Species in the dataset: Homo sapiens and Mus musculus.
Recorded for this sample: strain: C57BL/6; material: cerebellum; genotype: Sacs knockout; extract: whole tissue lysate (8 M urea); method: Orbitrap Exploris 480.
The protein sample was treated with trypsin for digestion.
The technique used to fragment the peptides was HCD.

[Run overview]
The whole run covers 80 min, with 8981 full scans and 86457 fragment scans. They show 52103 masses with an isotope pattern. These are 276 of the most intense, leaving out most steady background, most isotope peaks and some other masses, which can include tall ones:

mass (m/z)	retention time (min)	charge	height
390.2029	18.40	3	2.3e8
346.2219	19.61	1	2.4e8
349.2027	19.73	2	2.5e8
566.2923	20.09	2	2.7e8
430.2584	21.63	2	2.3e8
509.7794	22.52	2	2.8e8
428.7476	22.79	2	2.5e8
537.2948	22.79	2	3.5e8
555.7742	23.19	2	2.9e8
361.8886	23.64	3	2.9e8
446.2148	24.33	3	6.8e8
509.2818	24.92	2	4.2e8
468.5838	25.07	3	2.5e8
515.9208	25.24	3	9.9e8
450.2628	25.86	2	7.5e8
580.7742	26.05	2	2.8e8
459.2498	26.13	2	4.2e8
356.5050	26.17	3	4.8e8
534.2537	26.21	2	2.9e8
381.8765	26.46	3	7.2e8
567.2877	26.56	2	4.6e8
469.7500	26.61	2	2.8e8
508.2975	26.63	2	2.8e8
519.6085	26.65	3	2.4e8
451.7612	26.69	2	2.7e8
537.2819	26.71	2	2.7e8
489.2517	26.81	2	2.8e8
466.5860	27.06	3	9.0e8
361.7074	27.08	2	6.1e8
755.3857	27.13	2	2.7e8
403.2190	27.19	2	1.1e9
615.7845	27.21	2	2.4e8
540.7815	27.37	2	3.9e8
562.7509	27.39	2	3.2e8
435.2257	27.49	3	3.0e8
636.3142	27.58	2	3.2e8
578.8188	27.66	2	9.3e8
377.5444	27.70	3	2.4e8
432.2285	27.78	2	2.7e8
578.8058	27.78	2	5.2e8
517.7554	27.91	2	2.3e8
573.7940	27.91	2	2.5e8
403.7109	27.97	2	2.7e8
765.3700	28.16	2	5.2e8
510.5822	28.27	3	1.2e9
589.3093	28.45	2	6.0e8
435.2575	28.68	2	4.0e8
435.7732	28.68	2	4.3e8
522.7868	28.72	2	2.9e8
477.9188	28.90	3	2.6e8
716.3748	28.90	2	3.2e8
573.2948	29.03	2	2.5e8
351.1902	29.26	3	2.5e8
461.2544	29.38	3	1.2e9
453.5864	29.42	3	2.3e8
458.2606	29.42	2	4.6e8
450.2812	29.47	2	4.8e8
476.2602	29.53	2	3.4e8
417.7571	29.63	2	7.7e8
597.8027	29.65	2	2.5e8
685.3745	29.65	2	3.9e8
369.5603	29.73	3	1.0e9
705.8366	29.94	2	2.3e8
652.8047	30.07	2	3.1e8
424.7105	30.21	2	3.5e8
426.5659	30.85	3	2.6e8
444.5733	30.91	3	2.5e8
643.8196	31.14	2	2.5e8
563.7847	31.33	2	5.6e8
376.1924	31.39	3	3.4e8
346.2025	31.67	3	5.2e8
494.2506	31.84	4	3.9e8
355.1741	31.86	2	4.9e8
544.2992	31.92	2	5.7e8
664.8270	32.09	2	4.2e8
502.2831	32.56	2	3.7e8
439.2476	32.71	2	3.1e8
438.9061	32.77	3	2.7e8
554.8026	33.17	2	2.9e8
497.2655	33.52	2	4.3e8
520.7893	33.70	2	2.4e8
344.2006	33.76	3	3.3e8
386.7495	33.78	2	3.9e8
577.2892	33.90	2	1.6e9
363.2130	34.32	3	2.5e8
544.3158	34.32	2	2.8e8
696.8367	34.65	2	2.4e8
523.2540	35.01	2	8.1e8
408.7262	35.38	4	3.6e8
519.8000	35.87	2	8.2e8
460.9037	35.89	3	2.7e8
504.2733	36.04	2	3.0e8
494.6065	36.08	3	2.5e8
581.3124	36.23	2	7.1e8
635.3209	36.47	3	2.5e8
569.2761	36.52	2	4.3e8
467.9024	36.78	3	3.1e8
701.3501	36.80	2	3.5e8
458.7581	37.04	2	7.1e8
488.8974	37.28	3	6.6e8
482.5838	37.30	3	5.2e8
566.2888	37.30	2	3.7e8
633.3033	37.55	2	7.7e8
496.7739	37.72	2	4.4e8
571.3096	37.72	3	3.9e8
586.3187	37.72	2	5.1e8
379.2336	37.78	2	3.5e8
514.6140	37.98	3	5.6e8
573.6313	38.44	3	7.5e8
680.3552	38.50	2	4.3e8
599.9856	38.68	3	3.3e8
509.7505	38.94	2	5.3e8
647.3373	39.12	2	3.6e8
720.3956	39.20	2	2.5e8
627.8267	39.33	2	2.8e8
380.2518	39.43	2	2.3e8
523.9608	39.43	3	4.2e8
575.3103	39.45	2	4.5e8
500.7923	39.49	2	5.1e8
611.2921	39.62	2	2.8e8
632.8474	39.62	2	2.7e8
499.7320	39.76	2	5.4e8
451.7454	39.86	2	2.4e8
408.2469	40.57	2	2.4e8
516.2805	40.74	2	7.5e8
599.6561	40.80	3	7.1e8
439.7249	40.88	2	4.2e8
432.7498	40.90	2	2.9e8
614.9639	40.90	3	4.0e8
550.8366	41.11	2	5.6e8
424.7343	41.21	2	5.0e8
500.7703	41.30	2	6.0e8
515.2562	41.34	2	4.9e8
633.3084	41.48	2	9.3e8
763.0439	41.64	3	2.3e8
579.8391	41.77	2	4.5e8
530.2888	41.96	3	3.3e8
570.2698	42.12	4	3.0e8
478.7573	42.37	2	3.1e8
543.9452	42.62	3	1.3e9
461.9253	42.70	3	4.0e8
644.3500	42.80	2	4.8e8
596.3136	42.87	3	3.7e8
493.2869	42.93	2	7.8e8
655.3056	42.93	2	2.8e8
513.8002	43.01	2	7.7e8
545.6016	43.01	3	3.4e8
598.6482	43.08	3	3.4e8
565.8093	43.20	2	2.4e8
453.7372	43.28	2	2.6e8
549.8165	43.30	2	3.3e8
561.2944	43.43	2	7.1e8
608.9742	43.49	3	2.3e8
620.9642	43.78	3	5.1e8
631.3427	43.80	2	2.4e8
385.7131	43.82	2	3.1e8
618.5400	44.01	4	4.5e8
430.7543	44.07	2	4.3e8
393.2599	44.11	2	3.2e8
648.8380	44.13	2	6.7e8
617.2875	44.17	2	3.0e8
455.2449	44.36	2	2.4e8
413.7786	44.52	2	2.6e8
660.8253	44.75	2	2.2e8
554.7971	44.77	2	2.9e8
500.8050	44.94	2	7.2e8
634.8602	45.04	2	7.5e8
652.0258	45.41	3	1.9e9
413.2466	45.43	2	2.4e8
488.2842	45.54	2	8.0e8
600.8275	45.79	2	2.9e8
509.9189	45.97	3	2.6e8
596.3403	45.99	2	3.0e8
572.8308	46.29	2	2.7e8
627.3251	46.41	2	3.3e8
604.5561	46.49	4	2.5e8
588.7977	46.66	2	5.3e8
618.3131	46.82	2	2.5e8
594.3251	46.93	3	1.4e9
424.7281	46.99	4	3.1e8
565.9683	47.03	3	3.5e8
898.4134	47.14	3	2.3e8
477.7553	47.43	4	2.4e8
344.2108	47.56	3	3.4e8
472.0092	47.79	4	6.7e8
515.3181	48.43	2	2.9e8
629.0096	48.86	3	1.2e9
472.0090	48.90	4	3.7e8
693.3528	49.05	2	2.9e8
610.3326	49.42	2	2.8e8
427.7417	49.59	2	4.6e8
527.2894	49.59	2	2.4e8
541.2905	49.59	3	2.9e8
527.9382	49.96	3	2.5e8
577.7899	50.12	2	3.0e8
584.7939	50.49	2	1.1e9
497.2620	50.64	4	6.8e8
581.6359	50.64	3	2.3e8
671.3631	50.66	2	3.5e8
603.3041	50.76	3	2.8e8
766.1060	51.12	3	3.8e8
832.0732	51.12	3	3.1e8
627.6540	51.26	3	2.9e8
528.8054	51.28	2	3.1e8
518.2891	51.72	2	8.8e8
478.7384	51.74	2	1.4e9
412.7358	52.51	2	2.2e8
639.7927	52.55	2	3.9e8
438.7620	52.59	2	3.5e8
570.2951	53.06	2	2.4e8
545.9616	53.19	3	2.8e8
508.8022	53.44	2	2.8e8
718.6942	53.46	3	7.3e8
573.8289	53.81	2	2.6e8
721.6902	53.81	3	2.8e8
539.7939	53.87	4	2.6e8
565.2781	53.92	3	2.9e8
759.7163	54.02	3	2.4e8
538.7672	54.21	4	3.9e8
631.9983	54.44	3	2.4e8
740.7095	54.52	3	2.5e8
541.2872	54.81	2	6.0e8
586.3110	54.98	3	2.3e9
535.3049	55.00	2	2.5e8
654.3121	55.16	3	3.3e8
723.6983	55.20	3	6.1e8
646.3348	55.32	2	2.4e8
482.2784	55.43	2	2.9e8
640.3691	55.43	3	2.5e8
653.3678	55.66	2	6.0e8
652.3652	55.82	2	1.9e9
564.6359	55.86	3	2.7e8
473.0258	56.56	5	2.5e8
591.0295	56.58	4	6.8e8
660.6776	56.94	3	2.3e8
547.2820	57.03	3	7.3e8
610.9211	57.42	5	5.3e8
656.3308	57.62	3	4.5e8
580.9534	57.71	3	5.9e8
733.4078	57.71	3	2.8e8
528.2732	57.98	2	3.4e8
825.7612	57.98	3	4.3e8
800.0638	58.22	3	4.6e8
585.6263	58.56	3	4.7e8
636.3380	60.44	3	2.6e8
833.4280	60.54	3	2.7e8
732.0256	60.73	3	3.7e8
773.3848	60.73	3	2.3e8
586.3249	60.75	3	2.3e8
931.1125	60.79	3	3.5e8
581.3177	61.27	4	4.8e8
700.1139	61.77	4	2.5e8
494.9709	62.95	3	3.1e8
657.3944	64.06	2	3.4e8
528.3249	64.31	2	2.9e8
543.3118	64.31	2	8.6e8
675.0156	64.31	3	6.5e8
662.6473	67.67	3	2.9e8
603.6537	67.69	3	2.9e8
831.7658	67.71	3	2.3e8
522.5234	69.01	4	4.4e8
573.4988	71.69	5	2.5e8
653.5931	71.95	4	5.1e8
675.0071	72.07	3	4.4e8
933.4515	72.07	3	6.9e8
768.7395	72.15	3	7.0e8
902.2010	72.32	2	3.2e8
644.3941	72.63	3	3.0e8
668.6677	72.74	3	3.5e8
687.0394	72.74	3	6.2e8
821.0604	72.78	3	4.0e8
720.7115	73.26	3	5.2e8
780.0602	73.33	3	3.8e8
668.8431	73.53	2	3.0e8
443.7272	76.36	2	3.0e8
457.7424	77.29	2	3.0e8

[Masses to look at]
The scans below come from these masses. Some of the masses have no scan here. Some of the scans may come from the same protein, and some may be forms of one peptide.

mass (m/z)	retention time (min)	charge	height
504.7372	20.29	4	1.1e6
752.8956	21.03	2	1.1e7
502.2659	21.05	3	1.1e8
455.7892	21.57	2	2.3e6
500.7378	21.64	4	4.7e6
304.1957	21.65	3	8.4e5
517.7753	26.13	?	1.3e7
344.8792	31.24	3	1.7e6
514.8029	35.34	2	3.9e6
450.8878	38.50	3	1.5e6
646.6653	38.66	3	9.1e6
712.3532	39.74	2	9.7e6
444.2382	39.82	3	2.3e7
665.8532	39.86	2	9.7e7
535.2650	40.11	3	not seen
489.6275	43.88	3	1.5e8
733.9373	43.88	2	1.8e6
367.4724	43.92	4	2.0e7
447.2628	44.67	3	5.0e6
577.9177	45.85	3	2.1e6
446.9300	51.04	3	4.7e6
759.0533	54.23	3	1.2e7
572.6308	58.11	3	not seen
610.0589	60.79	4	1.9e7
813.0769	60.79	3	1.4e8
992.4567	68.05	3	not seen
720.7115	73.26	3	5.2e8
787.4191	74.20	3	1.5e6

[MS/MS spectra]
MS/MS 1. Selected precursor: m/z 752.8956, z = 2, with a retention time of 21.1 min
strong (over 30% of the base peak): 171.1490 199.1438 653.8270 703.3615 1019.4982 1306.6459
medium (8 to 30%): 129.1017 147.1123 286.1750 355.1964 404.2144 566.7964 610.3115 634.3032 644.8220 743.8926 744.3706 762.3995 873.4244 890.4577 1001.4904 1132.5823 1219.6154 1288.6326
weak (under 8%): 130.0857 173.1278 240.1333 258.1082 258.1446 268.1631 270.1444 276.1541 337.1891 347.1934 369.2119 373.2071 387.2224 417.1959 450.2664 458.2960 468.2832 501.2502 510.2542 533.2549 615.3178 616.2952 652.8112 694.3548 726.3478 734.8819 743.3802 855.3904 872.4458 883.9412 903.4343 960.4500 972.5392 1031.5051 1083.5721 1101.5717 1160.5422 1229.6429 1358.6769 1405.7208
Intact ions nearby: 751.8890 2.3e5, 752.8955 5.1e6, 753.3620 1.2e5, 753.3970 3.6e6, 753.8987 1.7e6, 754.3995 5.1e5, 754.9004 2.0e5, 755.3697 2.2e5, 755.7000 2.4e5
Leading candidate: VVSSIEQKTEGAEK, probability 99%
Peak identities:
y1: 147.1123
y2: 276.1541
y3: 347.1934
y4: 404.2144
y5: 533.2549
y6: 634.3032
y7: 762.3995
y8: 890.4577
y9: 1019.4982
y9^2: 510.2542
y10: 1132.5823
y10^2: 566.7964
y11: 1219.6154
y11^2: 610.3115
y12: 1306.6459
y12^2: 653.8270
y13: 1405.7208
y13^2: 703.3615
b2: 199.1438
b3: 286.1750
b4: 373.2071
b9: 972.5392
b10: 1101.5717
b12: 1229.6429
b12^2: 615.3178
b13: 1358.6769
y1-18: 129.1017
y1-17: 130.0857
y2-18: 258.1446
y6-18: 616.2952
y8-18: 872.4458
y8-17: 873.4244
y9-18: 1001.4904
y9-18^2: 501.2502
y12-18: 1288.6326
y12-18^2: 644.8220
y13-18^2: 694.3548
b3-18: 268.1631
b4-18: 355.1964
b5-18: 468.2832
b10-18: 1083.5721
a2: 171.1490
prec-18^2: 743.8926
internal EQ: 258.1082
internal VSSI: 387.2224
internal SSIE: 417.1959

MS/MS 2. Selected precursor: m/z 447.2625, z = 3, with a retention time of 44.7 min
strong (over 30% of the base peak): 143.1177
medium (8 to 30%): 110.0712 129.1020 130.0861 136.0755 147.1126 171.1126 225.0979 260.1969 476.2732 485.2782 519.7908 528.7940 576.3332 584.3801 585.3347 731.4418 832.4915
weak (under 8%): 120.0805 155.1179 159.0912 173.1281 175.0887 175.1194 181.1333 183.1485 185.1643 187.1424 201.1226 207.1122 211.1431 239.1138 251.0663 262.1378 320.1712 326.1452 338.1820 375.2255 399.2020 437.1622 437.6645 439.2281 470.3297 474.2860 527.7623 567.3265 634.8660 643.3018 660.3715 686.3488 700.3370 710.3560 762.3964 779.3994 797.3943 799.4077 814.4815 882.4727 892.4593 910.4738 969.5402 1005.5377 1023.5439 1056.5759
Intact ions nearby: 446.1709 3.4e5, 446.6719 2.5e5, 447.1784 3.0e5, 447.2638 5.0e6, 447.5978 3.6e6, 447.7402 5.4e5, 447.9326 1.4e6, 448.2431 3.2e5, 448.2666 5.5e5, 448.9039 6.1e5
Leading candidate: AVLSHTFGGPLLK, probability 99%
Peak identities:
y1: 147.1126
y2: 260.1969
y3^2: 187.1424
y4: 470.3297
y6: 584.3801
y7: 731.4418
y8: 832.4915
y9: 969.5402
y9^2: 485.2782
y10: 1056.5759
y10^2: 528.7940
y11^2: 585.3347
y12^2: 634.8660
b2: 171.1126
y1-18: 129.1020
y1-17: 130.0861
y8-18: 814.4815
y9-18^2: 476.2732
y10-18^2: 519.7908
y11-18^2: 576.3332
a2: 143.1177
internal LS-28: 173.1281
internal PL-28: 183.1485
internal LS: 201.1226
internal PL: 211.1431
internal SH: 225.0979
internal HT: 239.1138
internal LSH-18: 320.1712
internal SHT: 326.1452
internal LSH: 338.1820
internal LSHT: 439.2281
imm H: 110.0712
imm F: 120.0805

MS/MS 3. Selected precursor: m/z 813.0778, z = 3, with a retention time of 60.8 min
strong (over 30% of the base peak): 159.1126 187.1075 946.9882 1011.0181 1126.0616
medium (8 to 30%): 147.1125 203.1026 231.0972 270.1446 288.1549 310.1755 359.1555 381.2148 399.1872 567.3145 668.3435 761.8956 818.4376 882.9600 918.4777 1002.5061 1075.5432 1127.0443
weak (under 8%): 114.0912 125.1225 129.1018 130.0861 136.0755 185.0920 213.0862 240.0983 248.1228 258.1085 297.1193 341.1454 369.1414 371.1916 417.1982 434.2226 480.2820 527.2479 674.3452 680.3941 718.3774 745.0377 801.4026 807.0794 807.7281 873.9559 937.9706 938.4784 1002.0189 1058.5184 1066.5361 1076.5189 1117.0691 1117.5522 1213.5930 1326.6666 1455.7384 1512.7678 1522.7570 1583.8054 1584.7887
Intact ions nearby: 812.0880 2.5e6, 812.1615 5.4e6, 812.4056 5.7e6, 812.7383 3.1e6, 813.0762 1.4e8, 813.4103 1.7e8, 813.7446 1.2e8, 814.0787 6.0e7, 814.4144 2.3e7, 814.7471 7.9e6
Leading candidate: SVTEQGAELSNEERNLLSVAYK, probability 99%
Peak identities:
y1: 147.1125
y2: 310.1755
y3: 381.2148
y4: 480.2820
y5: 567.3145
y6: 680.3941
y12^2: 718.3774
y13^2: 761.8956
y14^2: 818.4376
y15^2: 882.9600
y16^2: 918.4777
y17^2: 946.9882
y18^2: 1011.0181
y19^2: 1075.5432
y20^2: 1126.0616
b2: 187.1075
b3: 288.1549
b4: 417.1982
y1-18: 129.1018
y1-17: 130.0861
y15-18^2: 873.9559
y17-17^2: 938.4784
y18-18^2: 1002.0189
y18-17^2: 1002.5061
y19-18^2: 1066.5361
y20-17^2: 1117.5522
b3-18: 270.1446
b4-18: 399.1872
b5-18: 527.2479
a2: 159.1126
prec-18^3: 807.0794
internal TE-28: 203.1026
internal TE-18: 213.0862
internal TE: 231.0972
internal EQ-18: 240.0983
internal EQ: 258.1085
internal TEQ-18: 341.1454
internal TEQ: 359.1555
internal GAEL: 371.1916
imm Y: 136.0755

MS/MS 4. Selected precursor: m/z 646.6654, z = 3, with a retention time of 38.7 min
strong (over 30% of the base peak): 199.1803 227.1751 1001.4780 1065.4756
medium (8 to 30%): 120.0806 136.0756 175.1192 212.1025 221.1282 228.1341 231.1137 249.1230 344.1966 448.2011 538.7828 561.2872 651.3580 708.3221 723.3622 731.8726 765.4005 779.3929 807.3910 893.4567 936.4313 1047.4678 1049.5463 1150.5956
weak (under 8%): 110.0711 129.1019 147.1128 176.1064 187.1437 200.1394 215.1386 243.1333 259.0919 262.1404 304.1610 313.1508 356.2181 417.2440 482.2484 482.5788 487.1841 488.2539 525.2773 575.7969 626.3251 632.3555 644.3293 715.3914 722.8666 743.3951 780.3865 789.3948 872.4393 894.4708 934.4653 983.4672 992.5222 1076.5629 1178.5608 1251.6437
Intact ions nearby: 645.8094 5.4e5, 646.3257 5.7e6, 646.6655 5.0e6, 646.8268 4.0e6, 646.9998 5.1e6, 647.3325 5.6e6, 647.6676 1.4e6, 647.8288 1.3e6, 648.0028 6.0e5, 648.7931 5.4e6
Leading candidate: FTLNPNTTGVQNPHIER, probability 99%
Peak identities:
y1: 175.1192
y2: 304.1610
y3: 417.2440
y5: 651.3580
y6: 765.4005
y7: 893.4567
y8: 992.5222
y9: 1049.5463
y9^2: 525.2773
y10: 1150.5956
y10^2: 575.7969
y11: 1251.6437
y11^2: 626.3251
y13^2: 731.8726
b2: 249.1230
y8-17^2: 488.2539
y13-18^2: 722.8666
y13-17^2: 723.3622
y14-17^2: 780.3865
b2-18: 231.1137
b3-18: 344.1966
a2: 221.1282
internal PNT: 313.1508
imm H: 110.0711
imm F: 120.0806

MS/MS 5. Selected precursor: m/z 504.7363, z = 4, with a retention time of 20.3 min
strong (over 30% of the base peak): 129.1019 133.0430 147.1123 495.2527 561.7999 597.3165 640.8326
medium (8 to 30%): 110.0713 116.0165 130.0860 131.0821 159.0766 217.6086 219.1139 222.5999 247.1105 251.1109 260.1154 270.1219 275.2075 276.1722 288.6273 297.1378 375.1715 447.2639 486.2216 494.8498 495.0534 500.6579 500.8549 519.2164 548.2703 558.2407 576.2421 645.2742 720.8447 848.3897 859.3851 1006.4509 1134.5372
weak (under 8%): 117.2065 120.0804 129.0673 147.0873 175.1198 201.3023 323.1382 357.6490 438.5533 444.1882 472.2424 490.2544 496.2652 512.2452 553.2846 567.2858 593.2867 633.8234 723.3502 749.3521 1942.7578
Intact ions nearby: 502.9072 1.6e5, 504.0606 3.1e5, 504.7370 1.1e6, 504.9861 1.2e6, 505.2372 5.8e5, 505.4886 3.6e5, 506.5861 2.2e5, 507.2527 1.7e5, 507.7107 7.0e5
Leading candidate: M(ox)VQSGGC(cam)SANDSREVFKK, probability 99%
Peak identities:
y1: 147.1123
y2: 275.2075
y7^2: 447.2639
y9^2: 561.7999
y10^2: 597.3165
y11^2: 640.8326
y12^2: 720.8447
y13^2: 749.3521
b2: 247.1105
b3: 375.1715
b5: 519.2164
b6: 576.2421
y1-18: 129.1019
y1-17: 130.0860
y8-17^2: 496.2652
y9-17^2: 553.2846
b4-18: 444.1882
b6-64: 512.2452
b6-18: 558.2407
a2: 219.1139
internal SA-28: 131.0821
internal SA: 159.0766
internal FK: 276.1722
imm F: 120.0804
imm C(cam): 133.0430

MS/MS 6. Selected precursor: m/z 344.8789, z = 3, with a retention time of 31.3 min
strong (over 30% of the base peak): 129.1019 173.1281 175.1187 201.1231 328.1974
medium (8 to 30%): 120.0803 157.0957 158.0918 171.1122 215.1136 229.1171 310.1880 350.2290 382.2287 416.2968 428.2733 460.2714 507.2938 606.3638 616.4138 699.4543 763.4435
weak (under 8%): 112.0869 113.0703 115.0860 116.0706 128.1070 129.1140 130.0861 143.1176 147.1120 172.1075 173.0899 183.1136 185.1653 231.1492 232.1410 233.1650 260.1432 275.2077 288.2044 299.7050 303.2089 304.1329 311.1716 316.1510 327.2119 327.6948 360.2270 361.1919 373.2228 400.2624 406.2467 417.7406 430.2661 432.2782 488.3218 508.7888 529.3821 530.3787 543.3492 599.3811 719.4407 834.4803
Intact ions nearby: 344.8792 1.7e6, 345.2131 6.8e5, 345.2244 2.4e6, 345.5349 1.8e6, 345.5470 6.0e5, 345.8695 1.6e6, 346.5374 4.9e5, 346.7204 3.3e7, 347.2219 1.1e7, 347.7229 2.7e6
Leading candidate: IGVM(ox)SLIRK, probability 99%
Peak identities:
y1: 147.1120
y2: 303.2089
y3: 416.2968
y4: 529.3821
y5: 616.4138
y6: 763.4435
y6^2: 382.2287
y8^2: 460.2714
b2: 171.1122
y1-18: 129.1019
y1-17: 130.0861
y5-17: 599.3811
y5-18^2: 299.7050
y6-64^2: 350.2290
y6-18^2: 373.2228
y8-64^2: 428.2733
a2: 143.1176
imm R-17: 112.0869
imm R: 129.1140

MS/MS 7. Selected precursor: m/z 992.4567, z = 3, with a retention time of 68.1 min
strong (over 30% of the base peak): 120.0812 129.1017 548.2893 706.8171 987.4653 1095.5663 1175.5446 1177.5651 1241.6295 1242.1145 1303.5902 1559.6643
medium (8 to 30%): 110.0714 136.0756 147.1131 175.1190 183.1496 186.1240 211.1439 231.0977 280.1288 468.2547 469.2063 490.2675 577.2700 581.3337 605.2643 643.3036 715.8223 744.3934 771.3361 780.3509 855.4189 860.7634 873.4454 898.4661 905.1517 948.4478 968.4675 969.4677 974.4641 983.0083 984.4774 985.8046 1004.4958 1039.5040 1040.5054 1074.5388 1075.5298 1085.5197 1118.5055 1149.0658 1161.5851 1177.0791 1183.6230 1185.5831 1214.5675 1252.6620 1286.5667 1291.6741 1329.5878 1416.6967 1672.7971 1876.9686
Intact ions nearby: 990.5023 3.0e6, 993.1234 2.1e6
Leading candidate: LLDRNQDETEDTELQGMNEYLSSFK, probability 99%
Peak identities:
y1: 147.1131
y5: 581.3337
y6: 744.3934
y7: 873.4454
y8: 987.4653
y9: 1118.5055
y10: 1175.5446
y11: 1303.5902
y12: 1416.6967
b7: 855.4189
b8: 984.4774
b9: 1085.5197
b10: 1214.5675
b11: 1329.5878
b12^2: 715.8223
b13: 1559.6643
b13^2: 780.3509
b14: 1672.7971
y1-18: 129.1017
y8-18: 969.4677
y11-17: 1286.5667
y11-18^2: 643.3036
b12-18^2: 706.8171
b13-18^2: 771.3361
internal ET: 231.0977
imm F: 120.0812
imm Y: 136.0756

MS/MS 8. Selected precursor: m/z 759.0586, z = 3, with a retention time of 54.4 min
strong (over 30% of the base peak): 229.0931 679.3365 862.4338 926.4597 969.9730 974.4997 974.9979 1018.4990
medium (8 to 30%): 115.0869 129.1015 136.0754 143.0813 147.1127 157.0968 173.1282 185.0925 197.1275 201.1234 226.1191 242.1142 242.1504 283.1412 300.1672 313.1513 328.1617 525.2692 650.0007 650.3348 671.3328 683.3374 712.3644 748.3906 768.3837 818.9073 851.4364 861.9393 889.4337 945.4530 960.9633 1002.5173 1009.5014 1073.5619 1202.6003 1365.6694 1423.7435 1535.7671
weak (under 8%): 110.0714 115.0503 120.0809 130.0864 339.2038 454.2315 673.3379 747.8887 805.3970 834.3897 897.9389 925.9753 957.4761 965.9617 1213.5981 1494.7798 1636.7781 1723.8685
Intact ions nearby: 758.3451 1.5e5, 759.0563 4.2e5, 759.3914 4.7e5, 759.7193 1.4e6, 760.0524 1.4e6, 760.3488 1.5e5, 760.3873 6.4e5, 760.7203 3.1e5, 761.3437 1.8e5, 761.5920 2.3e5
Leading candidate: GGNVPQLDAPISQFYADRAQK, probability 90%
Peak identities:
y1: 147.1127
y7: 851.4364
y10: 1213.5981
y12: 1423.7435
y12^2: 712.3644
y13: 1494.7798
y13^2: 747.8887
y14^2: 805.3970
y15^2: 861.9393
y16^2: 925.9753
y17^2: 974.4997
b2: 115.0503
b3: 229.0931
b4: 328.1617
y1-18: 129.1015
y1-17: 130.0864
y5-18^2: 300.1672
internal PQLD: 454.2315
internal PQLDA: 525.2692
imm F: 120.0809
imm Y: 136.0754
y13^2 M+1: 748.3906
y17^2 M+1: 974.9979
Probably mixed in: AAVPSGASTGIYEALELRDNDK, charge 3, m/z 759.72; its peaks: b2 143.0813, b3 242.1504, b4 339.2038, y7 889.4337, y8 1002.5173, y9 1073.5619, y10 1202.6003, y11 1365.6694, y13 1535.7671

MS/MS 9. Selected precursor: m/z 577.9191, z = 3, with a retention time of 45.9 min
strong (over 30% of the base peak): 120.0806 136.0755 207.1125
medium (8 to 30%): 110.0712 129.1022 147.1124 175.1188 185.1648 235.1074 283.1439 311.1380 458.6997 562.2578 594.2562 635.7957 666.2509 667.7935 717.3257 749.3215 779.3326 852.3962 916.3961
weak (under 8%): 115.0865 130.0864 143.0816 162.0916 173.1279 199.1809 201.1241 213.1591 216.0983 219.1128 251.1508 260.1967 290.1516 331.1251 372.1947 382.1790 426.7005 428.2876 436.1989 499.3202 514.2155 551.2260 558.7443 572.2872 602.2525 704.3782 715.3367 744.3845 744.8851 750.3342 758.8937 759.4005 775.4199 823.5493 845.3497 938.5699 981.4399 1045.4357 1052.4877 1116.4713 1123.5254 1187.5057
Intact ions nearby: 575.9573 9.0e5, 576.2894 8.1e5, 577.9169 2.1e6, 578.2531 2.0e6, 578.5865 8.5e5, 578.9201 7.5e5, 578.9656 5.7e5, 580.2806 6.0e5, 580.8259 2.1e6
Leading candidate: SFYFAAEHLDDM(ox)NR, probability 99%
Peak identities:
y1: 175.1188
y3: 436.1989
y4: 551.2260
y5: 666.2509
y6: 779.3326
y7: 916.3961
y7^2: 458.6997
y8: 1045.4357
y9: 1116.4713
y9^2: 558.7443
y10: 1187.5057
y10^2: 594.2562
y11^2: 667.7935
y12^2: 749.3215
b2: 235.1074
y5-64: 602.2525
y6-64: 715.3367
y7-64: 852.3962
y7-64^2: 426.7005
y8-64: 981.4399
y8-18^2: 514.2155
y10-64^2: 562.2578
y11-64^2: 635.7957
y12-64^2: 717.3257
a2: 207.1125
internal AA-28: 115.0865
internal AA: 143.0816
internal FA: 219.1128
internal HL: 251.1508
internal FY-28: 283.1439
internal FAA: 290.1516
internal FY: 311.1380
internal YFA: 382.1790
imm H: 110.0712
imm F: 120.0806
imm Y: 136.0755

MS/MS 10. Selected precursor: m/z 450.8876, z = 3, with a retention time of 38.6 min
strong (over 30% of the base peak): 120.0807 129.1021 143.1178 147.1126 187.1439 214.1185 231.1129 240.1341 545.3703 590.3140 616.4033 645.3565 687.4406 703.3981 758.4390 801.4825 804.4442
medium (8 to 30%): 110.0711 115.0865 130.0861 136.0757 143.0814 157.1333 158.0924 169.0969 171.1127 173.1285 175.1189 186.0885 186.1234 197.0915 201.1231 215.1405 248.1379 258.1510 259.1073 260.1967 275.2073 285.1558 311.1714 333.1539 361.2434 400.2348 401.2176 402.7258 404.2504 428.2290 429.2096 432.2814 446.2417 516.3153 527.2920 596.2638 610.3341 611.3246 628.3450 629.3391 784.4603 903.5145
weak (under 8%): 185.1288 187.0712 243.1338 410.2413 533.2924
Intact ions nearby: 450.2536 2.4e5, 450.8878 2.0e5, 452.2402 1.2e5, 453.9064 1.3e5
Leading candidate: HPFILM(ox)YEER, probability 85%
Peak identities:
y1: 175.1189
y4: 596.2638
b4^2: 248.1379
y1-17: 158.0924
imm H: 110.0711
imm F: 120.0807
imm Y: 136.0757
Probably mixed in: QFGIVTIGEEKK, charge 3, m/z 450.25; its peaks: y1 147.1126, y2 275.2073, b3 333.1539, y3 404.2504, b4 446.2417, y4 533.2924, y5 590.3140, y6 703.3981, y7 804.4442, y8 903.5145

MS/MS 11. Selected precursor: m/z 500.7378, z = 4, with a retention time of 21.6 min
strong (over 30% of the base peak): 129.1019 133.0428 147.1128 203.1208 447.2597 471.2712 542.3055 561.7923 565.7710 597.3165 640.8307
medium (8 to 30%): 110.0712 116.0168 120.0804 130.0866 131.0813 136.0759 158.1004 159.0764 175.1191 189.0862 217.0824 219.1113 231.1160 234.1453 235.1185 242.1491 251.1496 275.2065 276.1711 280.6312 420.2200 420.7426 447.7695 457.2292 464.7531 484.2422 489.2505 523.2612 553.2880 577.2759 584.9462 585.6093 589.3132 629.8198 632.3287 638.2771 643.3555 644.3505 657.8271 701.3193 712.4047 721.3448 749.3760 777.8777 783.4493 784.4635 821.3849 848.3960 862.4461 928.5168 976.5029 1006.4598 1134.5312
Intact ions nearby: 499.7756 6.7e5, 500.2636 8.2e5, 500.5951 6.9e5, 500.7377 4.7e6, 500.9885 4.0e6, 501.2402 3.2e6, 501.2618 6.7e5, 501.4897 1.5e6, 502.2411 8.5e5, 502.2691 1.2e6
Relative to scan 5, the neutral mass is about 15.99 Da lighter. Shared peaks include scan 5's y1, y2, y7^2, y9^2, y10^2 and y11^2. Shifted by that mass: scan 5's b2 to 231.1160.
Leading candidate: MVQSGGC(cam)SANDSREVFKK, probability 99%
Peak identities:
y1: 147.1128
y2: 275.2065
y7^2: 447.2597
y9^2: 561.7923
y10^2: 597.3165
y11^2: 640.8307
y14^2: 777.8777
y15^2: 821.3849
b2: 231.1160
y1-18: 129.1019
y1-17: 130.0866
y9-17^2: 553.2880
y11-17^2: 632.3287
a2: 203.1208
imm F: 120.0804
imm C(cam): 133.0428

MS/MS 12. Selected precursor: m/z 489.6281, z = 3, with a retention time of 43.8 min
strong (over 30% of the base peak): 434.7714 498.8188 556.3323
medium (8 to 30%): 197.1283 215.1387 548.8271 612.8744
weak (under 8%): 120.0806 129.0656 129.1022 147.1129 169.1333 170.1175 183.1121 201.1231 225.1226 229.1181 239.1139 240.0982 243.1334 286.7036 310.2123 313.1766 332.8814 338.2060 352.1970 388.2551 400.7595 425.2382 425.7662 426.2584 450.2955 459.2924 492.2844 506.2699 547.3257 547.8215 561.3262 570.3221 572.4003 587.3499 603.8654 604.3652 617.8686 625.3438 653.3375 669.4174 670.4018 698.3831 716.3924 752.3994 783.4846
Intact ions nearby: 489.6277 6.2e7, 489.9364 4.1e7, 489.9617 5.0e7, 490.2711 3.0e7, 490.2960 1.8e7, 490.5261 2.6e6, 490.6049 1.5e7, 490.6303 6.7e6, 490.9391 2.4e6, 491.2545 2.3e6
Leading candidate: EIIDPVLDRIRK, probability 99%
Peak identities:
y1: 147.1129
y4: 572.4003
y4^2: 286.7036
y6^2: 400.7595
y7^2: 450.2955
y8^2: 498.8188
y9^2: 556.3323
y10^2: 612.8744
y11^2: 669.4174
b2: 243.1334
y1-18: 129.1022
y5-17: 670.4018
y6-17: 783.4846
y9-18^2: 547.3257
y9-17^2: 547.8215
y10-18^2: 603.8654
y10-17^2: 604.3652
b2-18: 225.1226
b3-18: 338.2060
a2: 215.1387
internal PV-28: 169.1333
internal PV: 197.1283
internal ID-28: 201.1231
internal ID: 229.1181
internal PVL: 310.2123
internal IDPV: 425.2382
Probably mixed in: THLPGFVEQAGALK, charge 3, m/z 489.94; its peaks: b2 239.1139, b3 352.1970, y4 388.2551, y5 459.2924, b5 506.2699, y6 587.3499, b6 653.3375, y7 716.3924

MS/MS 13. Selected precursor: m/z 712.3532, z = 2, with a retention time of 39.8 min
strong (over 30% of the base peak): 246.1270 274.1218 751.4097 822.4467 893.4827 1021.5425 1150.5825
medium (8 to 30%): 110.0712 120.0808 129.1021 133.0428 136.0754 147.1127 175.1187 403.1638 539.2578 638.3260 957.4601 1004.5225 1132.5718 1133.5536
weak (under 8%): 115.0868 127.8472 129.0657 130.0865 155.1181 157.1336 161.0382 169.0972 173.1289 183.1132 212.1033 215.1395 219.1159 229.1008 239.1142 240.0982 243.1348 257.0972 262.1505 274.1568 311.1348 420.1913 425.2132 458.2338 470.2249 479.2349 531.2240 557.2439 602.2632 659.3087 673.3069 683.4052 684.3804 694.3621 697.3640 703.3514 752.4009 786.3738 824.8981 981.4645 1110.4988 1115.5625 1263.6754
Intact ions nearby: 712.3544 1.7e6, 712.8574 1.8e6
Leading candidate: C(cam)LEQAALVNYSR, probability 99%
Peak identities:
y1: 175.1187
y2: 262.1505
y3: 425.2132
y4: 539.2578
y5: 638.3260
y6: 751.4097
y7: 822.4467
y8: 893.4827
y9: 1021.5425
y10: 1150.5825
y11: 1263.6754
b2: 274.1218
b3: 403.1638
b4: 531.2240
b5: 602.2632
b7: 786.3738
y9-17: 1004.5225
y10-18: 1132.5718
y10-17: 1133.5536
a1: 133.0428
a2: 246.1270
prec-18^2: 703.3514
internal LE-28: 215.1395
internal LE: 243.1348
imm Y: 136.0754

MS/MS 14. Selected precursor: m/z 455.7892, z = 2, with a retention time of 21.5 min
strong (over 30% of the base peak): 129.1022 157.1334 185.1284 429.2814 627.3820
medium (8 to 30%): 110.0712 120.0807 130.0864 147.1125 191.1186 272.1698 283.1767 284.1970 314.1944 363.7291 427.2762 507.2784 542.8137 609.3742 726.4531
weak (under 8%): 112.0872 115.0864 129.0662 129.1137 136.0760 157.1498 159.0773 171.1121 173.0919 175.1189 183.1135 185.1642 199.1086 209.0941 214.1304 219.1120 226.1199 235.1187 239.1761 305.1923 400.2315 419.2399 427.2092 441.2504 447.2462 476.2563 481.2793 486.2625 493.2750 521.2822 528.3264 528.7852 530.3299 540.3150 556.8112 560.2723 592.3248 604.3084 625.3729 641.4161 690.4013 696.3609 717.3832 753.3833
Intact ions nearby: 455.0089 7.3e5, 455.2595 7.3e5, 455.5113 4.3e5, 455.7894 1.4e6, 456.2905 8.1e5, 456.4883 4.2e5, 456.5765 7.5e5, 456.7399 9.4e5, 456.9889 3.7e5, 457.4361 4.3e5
Leading candidate: ALVPTPGKK, probability 99%
Peak identities:
y1: 147.1125
y4: 429.2814
y5: 530.3299
y6: 627.3820
y6^2: 314.1944
y7: 726.4531
y7^2: 363.7291
b2: 185.1284
b3: 284.1970
y1-18: 129.1022
y1-17: 130.0864
y6-18: 609.3742
y6-18^2: 305.1923
a2: 157.1334
internal PT-28: 171.1121
internal PT: 199.1086
internal PGK: 283.1767
internal PTPGK: 481.2793

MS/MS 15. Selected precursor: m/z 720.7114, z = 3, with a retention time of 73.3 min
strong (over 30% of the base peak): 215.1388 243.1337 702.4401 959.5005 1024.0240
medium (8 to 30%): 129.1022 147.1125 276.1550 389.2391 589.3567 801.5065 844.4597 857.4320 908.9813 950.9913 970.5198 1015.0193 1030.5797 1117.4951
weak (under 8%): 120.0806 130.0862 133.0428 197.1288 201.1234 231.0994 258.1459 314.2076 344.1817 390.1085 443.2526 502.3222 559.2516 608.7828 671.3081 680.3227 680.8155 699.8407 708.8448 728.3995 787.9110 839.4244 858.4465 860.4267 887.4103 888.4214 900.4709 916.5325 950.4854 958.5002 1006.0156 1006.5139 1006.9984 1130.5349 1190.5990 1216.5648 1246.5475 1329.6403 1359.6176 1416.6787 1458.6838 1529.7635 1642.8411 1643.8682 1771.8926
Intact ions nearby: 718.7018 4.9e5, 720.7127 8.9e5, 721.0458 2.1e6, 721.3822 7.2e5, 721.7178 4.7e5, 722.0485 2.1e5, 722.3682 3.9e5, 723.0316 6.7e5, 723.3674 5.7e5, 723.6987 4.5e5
Leading candidate: IETELRDIC(cam)NDVLSLLEK, probability 99%
Peak identities:
y1: 147.1125
y2: 276.1550
y3: 389.2391
y4: 502.3222
y5: 589.3567
y6: 702.4401
y7: 801.5065
y8: 916.5325
y9: 1030.5797
y10: 1190.5990
y13^2: 787.9110
y14^2: 844.4597
y15^2: 908.9813
y16^2: 959.5005
y17^2: 1024.0240
b2: 243.1337
b3: 344.1817
b7: 857.4320
b8: 970.5198
b9: 1130.5349
b11: 1359.6176
b11^2: 680.3227
b12: 1458.6838
b15: 1771.8926
y1-18: 129.1022
y1-17: 130.0862
y2-18: 258.1459
y15-17^2: 900.4709
y16-18^2: 950.4854
y16-17^2: 950.9913
y17-18^2: 1015.0193
b7-18: 839.4244
b11-18^2: 671.3081
a2: 215.1388
internal LS: 201.1234
internal ET: 231.0994
internal LSL: 314.2076
internal C(cam)ND: 390.1085
internal SLLE: 443.2526
imm C(cam): 133.0428

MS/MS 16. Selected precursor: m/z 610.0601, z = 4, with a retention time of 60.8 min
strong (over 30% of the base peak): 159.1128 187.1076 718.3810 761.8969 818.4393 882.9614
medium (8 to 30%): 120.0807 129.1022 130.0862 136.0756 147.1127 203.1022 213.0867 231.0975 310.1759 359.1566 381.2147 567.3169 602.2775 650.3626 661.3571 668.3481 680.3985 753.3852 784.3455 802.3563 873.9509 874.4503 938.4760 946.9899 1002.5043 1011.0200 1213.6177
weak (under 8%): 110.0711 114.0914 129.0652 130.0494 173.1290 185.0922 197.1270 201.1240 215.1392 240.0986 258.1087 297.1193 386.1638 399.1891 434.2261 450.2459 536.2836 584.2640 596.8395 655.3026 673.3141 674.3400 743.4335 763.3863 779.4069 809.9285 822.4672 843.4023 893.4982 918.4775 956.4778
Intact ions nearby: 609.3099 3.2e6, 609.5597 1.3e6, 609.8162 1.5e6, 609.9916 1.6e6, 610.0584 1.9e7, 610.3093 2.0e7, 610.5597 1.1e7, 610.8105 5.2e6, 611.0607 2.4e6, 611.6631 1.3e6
The same neutral mass as scan 3, in a different charge state and at about the same time. Shared peaks include scan 3's y6, y12^2, y13^2, y14^2, y15^2, y16^2, y17^2 and y18^2.
Leading candidate: SVTEQGAELSNEERNLLSVAYK, probability 99%
Peak identities:
y1: 147.1127
y2: 310.1759
y3: 381.2147
y5: 567.3169
y6: 680.3985
y10^2: 596.8395
y11^2: 661.3571
y12^2: 718.3810
y13^2: 761.8969
y14^2: 818.4393
y15^2: 882.9614
y16^2: 918.4775
y17^2: 946.9899
y18^2: 1011.0200
b2: 187.1076
b6: 602.2775
b7: 673.3141
b8: 802.3563
y1-18: 129.1022
y1-17: 130.0862
y13-17^2: 753.3852
y14-17^2: 809.9285
y15-18^2: 873.9509
y15-17^2: 874.4503
y17-17^2: 938.4760
y18-17^2: 1002.5043
b4-18: 399.1891
b6-18: 584.2640
b7-18: 655.3026
b8-18: 784.3455
a2: 159.1128
internal GA: 129.0652
internal VT-28: 173.1290
internal VT: 201.1240
internal TE-28: 203.1022
internal TE-18: 213.0867
internal TE: 231.0975
internal EQ-18: 240.0986
internal EQ: 258.1087
internal TEQ: 359.1566
internal EQGA: 386.1638
imm Y: 136.0756

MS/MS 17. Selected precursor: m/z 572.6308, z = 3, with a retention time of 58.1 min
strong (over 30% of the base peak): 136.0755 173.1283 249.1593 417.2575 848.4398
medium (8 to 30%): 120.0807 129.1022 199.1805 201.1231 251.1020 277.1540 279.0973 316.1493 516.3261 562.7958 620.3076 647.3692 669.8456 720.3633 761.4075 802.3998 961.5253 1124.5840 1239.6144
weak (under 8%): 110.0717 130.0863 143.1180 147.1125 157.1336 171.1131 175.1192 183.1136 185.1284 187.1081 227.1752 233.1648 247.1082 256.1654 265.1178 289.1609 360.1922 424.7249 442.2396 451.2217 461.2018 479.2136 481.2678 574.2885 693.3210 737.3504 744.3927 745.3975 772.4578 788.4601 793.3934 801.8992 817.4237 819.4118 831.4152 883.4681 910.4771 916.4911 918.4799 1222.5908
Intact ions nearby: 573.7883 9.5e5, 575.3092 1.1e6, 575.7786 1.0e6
Leading candidate: LYTVDYLSNMVGGRK, probability 99%
Peak identities:
y1: 147.1125
y4: 417.2575
y5: 516.3261
y6: 647.3692
y7: 761.4075
y8: 848.4398
y8^2: 424.7249
y9: 961.5253
y9^2: 481.2678
y10: 1124.5840
y10^2: 562.7958
y11: 1239.6144
y11^2: 620.3076
y12^2: 669.8456
y13^2: 720.3633
y14^2: 801.8992
b2: 277.1540
y1-18: 129.1022
y1-17: 130.0863
y7-17: 744.3927
y8-17: 831.4152
y11-17: 1222.5908
y14-17^2: 793.3934
b3-18: 360.1922
b5-18: 574.2885
b6-18: 737.3504
a2: 249.1593
internal TV-28: 173.1283
internal TV-18: 183.1136
internal TV: 201.1231
internal YT-18: 247.1082
internal DY-28: 251.1020
internal YT: 265.1178
internal DY: 279.0973
internal TVD: 316.1493
internal YTVD: 479.2136
imm Y: 136.0755
y14^2 M+1: 802.3998

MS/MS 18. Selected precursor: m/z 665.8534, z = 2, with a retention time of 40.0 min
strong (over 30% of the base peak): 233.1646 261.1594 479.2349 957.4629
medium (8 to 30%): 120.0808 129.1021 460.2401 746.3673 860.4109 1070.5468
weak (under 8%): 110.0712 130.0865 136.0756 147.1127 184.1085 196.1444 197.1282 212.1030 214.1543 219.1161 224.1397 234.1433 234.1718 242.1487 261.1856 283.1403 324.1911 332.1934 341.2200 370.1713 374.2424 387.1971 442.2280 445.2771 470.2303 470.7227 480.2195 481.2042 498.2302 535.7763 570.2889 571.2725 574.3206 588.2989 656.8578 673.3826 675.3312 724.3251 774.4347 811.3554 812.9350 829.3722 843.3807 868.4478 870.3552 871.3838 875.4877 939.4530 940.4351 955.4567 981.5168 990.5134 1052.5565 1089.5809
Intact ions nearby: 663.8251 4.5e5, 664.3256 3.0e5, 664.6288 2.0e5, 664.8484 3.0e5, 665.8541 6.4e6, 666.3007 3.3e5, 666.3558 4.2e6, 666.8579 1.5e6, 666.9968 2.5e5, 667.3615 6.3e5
Leading candidate: FLIPNASQPESK, probability 99%
Peak identities:
y1: 147.1127
y2: 234.1433
y4: 460.2401
y5: 588.2989
y6: 675.3312
y7: 746.3673
y8: 860.4109
y9: 957.4629
y9^2: 479.2349
y10: 1070.5468
y10^2: 535.7763
b2: 261.1594
b3: 374.2424
y1-18: 129.1021
y1-17: 130.0865
y4-18: 442.2280
y5-18: 570.2889
y5-17: 571.2725
y8-17: 843.3807
y9-18: 939.4530
y9-17: 940.4351
y9-18^2: 470.2303
y9-17^2: 470.7227
a2: 233.1646
internal PN-28: 184.1085
internal PN: 212.1030
internal PNA: 283.1403
internal PNAS: 370.1713
internal PNASQ: 498.2302
imm F: 120.0808

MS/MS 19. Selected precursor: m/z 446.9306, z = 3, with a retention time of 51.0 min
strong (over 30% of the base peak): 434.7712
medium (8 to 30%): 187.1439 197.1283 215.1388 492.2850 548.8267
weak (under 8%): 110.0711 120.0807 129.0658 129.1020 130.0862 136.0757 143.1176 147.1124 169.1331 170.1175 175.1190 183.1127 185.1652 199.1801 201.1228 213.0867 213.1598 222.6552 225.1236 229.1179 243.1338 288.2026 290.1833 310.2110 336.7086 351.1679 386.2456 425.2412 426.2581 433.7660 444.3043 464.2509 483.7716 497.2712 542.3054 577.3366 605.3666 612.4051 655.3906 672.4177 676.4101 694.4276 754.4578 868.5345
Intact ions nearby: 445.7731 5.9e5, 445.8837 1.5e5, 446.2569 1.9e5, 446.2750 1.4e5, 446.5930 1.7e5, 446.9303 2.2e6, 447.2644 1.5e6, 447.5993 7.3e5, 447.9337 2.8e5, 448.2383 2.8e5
Compared with scan 12, the neutral mass is about 128.09 Da lighter. The peaks in common include scan 12's b2. Shifted by that mass, divided by the ion's charge: scan 12's y4 to 444.3043 (y3 here), y4^2 to 222.6552 (y3^2 here), y6^2 to 336.7086 (y5^2 here), y7^2 to 386.2456 (y6^2 here), y8^2 to 434.7712 (y7^2 here).
Leading candidate: EIIDPVLDRIR, probability 99%
Peak identities:
y1: 175.1190
y2: 288.2026
y3: 444.3043
y3^2: 222.6552
y5: 672.4177
y5^2: 336.7086
y6^2: 386.2456
y7: 868.5345
y7^2: 434.7712
y8^2: 492.2850
y9^2: 548.8267
y10^2: 605.3666
b2: 243.1338
y4-17: 542.3054
y5-17: 655.3906
y6-17: 754.4578
y7-17^2: 426.2581
y8-17^2: 483.7716
b2-18: 225.1236
a2: 215.1388
internal PV-28: 169.1331
internal VL-28: 185.1652
internal PV: 197.1283
internal ID-28: 201.1228
internal DP: 213.0867
internal VL: 213.1598
internal ID: 229.1179
internal PVL: 310.2110
internal IDPV: 425.2412
internal PVLDRI: 694.4276

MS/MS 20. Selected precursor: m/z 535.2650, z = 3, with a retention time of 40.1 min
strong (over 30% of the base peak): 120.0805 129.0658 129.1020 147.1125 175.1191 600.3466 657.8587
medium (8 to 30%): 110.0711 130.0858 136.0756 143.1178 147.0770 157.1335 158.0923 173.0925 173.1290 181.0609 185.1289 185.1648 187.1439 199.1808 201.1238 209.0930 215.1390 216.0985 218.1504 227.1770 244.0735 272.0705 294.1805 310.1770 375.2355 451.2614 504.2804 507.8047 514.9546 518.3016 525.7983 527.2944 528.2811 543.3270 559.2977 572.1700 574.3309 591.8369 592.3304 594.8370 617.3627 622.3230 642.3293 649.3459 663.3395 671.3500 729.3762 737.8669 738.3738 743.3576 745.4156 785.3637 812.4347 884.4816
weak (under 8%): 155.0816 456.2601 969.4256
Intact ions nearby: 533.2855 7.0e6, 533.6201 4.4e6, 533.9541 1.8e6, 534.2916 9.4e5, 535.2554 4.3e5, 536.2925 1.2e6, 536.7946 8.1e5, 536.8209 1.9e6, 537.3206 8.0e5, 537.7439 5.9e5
Leading candidate: EC(cam)DNALRQLETVR, probability 99%
Peak identities:
y1: 175.1191
y3: 375.2355
y4: 504.2804
y5: 617.3627
y6: 745.4156
y7^2: 451.2614
y8^2: 507.8047
y9^2: 543.3270
y10^2: 600.3466
y11^2: 657.8587
y12^2: 737.8669
y1-17: 158.0923
y7-17: 884.4816
y10-17^2: 591.8369
y11-17^2: 649.3459
y12-17^2: 729.3762
b2-18: 272.0705
b5-18: 572.1700
b8-18: 969.4256
internal RQLE: 527.2944
y12^2 M+1: 738.3738

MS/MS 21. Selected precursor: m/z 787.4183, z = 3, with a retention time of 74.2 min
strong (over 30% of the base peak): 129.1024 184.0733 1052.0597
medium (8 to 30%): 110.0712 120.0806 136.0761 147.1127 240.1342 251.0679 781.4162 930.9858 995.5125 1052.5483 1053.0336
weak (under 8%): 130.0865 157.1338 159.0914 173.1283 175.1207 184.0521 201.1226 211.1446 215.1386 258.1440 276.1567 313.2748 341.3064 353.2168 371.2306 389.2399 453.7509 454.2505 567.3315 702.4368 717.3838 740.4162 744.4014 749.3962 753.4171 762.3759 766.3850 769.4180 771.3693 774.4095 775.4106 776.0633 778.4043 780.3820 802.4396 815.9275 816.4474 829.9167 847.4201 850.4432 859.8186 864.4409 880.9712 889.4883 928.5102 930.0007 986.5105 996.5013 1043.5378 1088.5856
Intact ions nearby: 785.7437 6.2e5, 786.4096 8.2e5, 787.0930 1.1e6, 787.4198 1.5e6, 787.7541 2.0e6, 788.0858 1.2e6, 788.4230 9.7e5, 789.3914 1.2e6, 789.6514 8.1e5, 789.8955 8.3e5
Compared with scan 15, the neutral mass is about 200.12 Da heavier. The peaks in common include scan 15's y1, y2, y3 and y6. Shifted by that mass, divided by the ion's charge: that scan's b11^2 to 780.3820 (b13^2 here).
Leading candidate: EKIETELRDICNDVLSLLEK, probability 90%
Peak identities:
y1: 147.1127
y2: 276.1567
y3: 389.2399
y6: 702.4368
y16^2: 930.9858
y17^2: 995.5125
y18^2: 1052.0597
y19^3: 744.4014
b2: 258.1440
b3: 371.2306
b13^2: 780.3820
b14^2: 829.9167
b17^2: 986.5105
y1-18: 129.1024
y1-17: 130.0865
y18-17^2: 1043.5378
b2-18: 240.1342
b3-18: 353.2168
b13-18^2: 771.3693
prec-18^3: 781.4162

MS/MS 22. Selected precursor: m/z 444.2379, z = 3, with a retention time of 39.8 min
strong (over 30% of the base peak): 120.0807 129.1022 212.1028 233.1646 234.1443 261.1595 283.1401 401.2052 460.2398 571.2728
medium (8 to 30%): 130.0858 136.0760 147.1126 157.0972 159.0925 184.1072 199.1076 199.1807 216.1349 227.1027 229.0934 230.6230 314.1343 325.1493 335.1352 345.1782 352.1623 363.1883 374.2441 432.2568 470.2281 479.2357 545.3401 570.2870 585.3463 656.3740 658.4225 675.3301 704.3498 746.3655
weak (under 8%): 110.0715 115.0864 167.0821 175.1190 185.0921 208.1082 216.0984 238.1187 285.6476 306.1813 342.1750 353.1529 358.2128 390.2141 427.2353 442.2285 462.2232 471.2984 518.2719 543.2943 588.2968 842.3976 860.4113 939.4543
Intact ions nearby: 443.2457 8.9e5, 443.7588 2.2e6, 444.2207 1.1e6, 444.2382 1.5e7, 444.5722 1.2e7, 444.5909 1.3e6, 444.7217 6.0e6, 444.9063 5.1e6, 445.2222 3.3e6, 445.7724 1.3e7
The same neutral mass as scan 18, at another charge and at about the same time. The peaks in common include scan 18's y1, y2, y4, y5, y6, y7, y8 and y9^2.
Leading candidate: FLIPNASQPESK, probability 99%
Peak identities:
y1: 147.1126
y2: 234.1443
y3: 363.1883
y4: 460.2398
y4^2: 230.6230
y5: 588.2968
y6: 675.3301
y7: 746.3655
y8: 860.4113
y9^2: 479.2357
b2: 261.1595
b3: 374.2441
b4: 471.2984
b5: 585.3463
b6: 656.3740
y1-18: 129.1022
y1-17: 130.0858
y2-18: 216.1349
y3-18: 345.1782
y4-18: 442.2285
y5-18: 570.2870
y5-17: 571.2728
y5-18^2: 285.6476
y8-18: 842.3976
y9-18: 939.4543
y9-18^2: 470.2281
a2: 233.1646
internal PN-28: 184.1072
internal PE-28: 199.1076
internal PN: 212.1028
internal SQ: 216.0984
internal PE: 227.1027
internal PNA: 283.1401
internal PES: 314.1343
imm F: 120.0807

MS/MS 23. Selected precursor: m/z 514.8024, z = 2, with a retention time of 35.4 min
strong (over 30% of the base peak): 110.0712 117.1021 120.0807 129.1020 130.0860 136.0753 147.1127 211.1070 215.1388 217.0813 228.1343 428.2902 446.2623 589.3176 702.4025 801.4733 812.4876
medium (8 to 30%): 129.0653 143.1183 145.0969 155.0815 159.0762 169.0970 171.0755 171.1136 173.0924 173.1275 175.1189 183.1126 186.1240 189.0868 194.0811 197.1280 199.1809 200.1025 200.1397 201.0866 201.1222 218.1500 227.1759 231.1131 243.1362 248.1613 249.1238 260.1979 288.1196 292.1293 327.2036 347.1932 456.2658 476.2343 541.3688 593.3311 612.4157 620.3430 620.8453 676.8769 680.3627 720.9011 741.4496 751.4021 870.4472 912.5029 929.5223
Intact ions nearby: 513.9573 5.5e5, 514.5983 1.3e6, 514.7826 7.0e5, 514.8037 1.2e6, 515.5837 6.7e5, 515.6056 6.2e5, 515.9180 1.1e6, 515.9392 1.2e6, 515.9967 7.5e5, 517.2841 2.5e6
Leading candidate: VQVLLEEAK, probability 99%
Peak identities:
y1: 147.1127
y2: 218.1500
y3: 347.1932
y4: 476.2343
y5: 589.3176
y6: 702.4025
y7: 801.4733
y8: 929.5223
b2: 228.1343
b3: 327.2036
y1-18: 129.1020
y1-17: 130.0860
y2-17: 201.1222
y8-17: 912.5029
y8-18^2: 456.2658
b2-17: 211.1070
a2: 200.1397
Probably mixed in: TDAEALPALK, charge 2, m/z 514.78; its peaks: b2 217.0813, y2 260.1979, b3 288.1196, y5 541.3688, y7 741.4496, y8 812.4876

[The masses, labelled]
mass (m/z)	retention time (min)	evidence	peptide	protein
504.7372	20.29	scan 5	M(ox)VQSGGC(cam)SANDSREVFKK	Cadps
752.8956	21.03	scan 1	VVSSIEQKTEGAEK	Ywhaz
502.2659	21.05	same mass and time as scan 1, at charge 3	VVSSIEQKTEGAEK	Ywhaz
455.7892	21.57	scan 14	ALVPTPGKK	Ncl
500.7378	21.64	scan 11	MVQSGGC(cam)SANDSREVFKK	Cadps
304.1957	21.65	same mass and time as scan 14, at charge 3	ALVPTPGKK	Ncl
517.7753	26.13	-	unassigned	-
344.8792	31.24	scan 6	IGVM(ox)SLIRK	Chd4
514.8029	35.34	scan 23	VQVLLEEAK	Cars1
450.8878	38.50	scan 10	HPFILM(ox)YEER	Map2k4
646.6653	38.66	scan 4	FTLNPNTTGVQNPHIER	Map2k4
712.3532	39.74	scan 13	C(cam)LEQAALVNYSR	Cadps
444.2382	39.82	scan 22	FLIPNASQPESK	Ywhaz
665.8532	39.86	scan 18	FLIPNASQPESK	Ywhaz
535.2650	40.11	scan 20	EC(cam)DNALRQLETVR	Tln1
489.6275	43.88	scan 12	EIIDPVLDRIRK	Tuba4a
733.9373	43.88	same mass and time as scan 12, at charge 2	EIIDPVLDRIRK	Tuba4a
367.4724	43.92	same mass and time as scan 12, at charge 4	EIIDPVLDRIRK	Tuba4a
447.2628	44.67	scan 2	AVLSHTFGGPLLK	Znf385a
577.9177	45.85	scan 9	SFYFAAEHLDDM(ox)NR	Cnksr2
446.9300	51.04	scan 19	EIIDPVLDRIR	Tuba4a
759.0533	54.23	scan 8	GGNVPQLDAPISQFYADRAQK	a variant or close relative of Cadps
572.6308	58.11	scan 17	LYTVDYLSNMVGGRK	Blmh
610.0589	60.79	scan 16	SVTEQGAELSNEERNLLSVAYK	Ywhaz
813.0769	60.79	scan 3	SVTEQGAELSNEERNLLSVAYK	Ywhaz
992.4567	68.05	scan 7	LLDRNQDETEDTELQGMNEYLSSFK	Chd4
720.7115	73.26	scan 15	IETELRDIC(cam)NDVLSLLEK	Ywhaz
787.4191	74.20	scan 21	EKIETELRDICNDVLSLLEK	Ywhaz

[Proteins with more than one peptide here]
- Scans 1, 3, 15, 16, 18, 21 and 22: 5 peptides of 14-3-3 protein zeta/delta (Ywhaz, P63101). These scans cover residues 28-49, 61-74 and 84-115 of its 245 residues.
- Scans 4 and 10: 2 peptides of Dual specificity mitogen-activated protein kinase kinase 4 (Map2k4, P47809). These scans cover residues 57-73 and 362-371 of its 397 residues.
- Scans 5, 8, 11 and 13: 3 peptides of Calcium-dependent secretion activator 1 (Cadps, Q80TJ1) or of its close relatives.
- Scans 6 and 7: 2 peptides of Chromodomain-helicase-DNA-binding protein 4 (Chd4, Q6PDQ2). These scans cover residues 1250-1274 and 1489-1497 of its 1915 residues.
- Scans 12 and 19: 2 peptides of Tubulin alpha-4A chain (Tuba4a, P68368). These scans cover residues 113-124 of its 448 residues.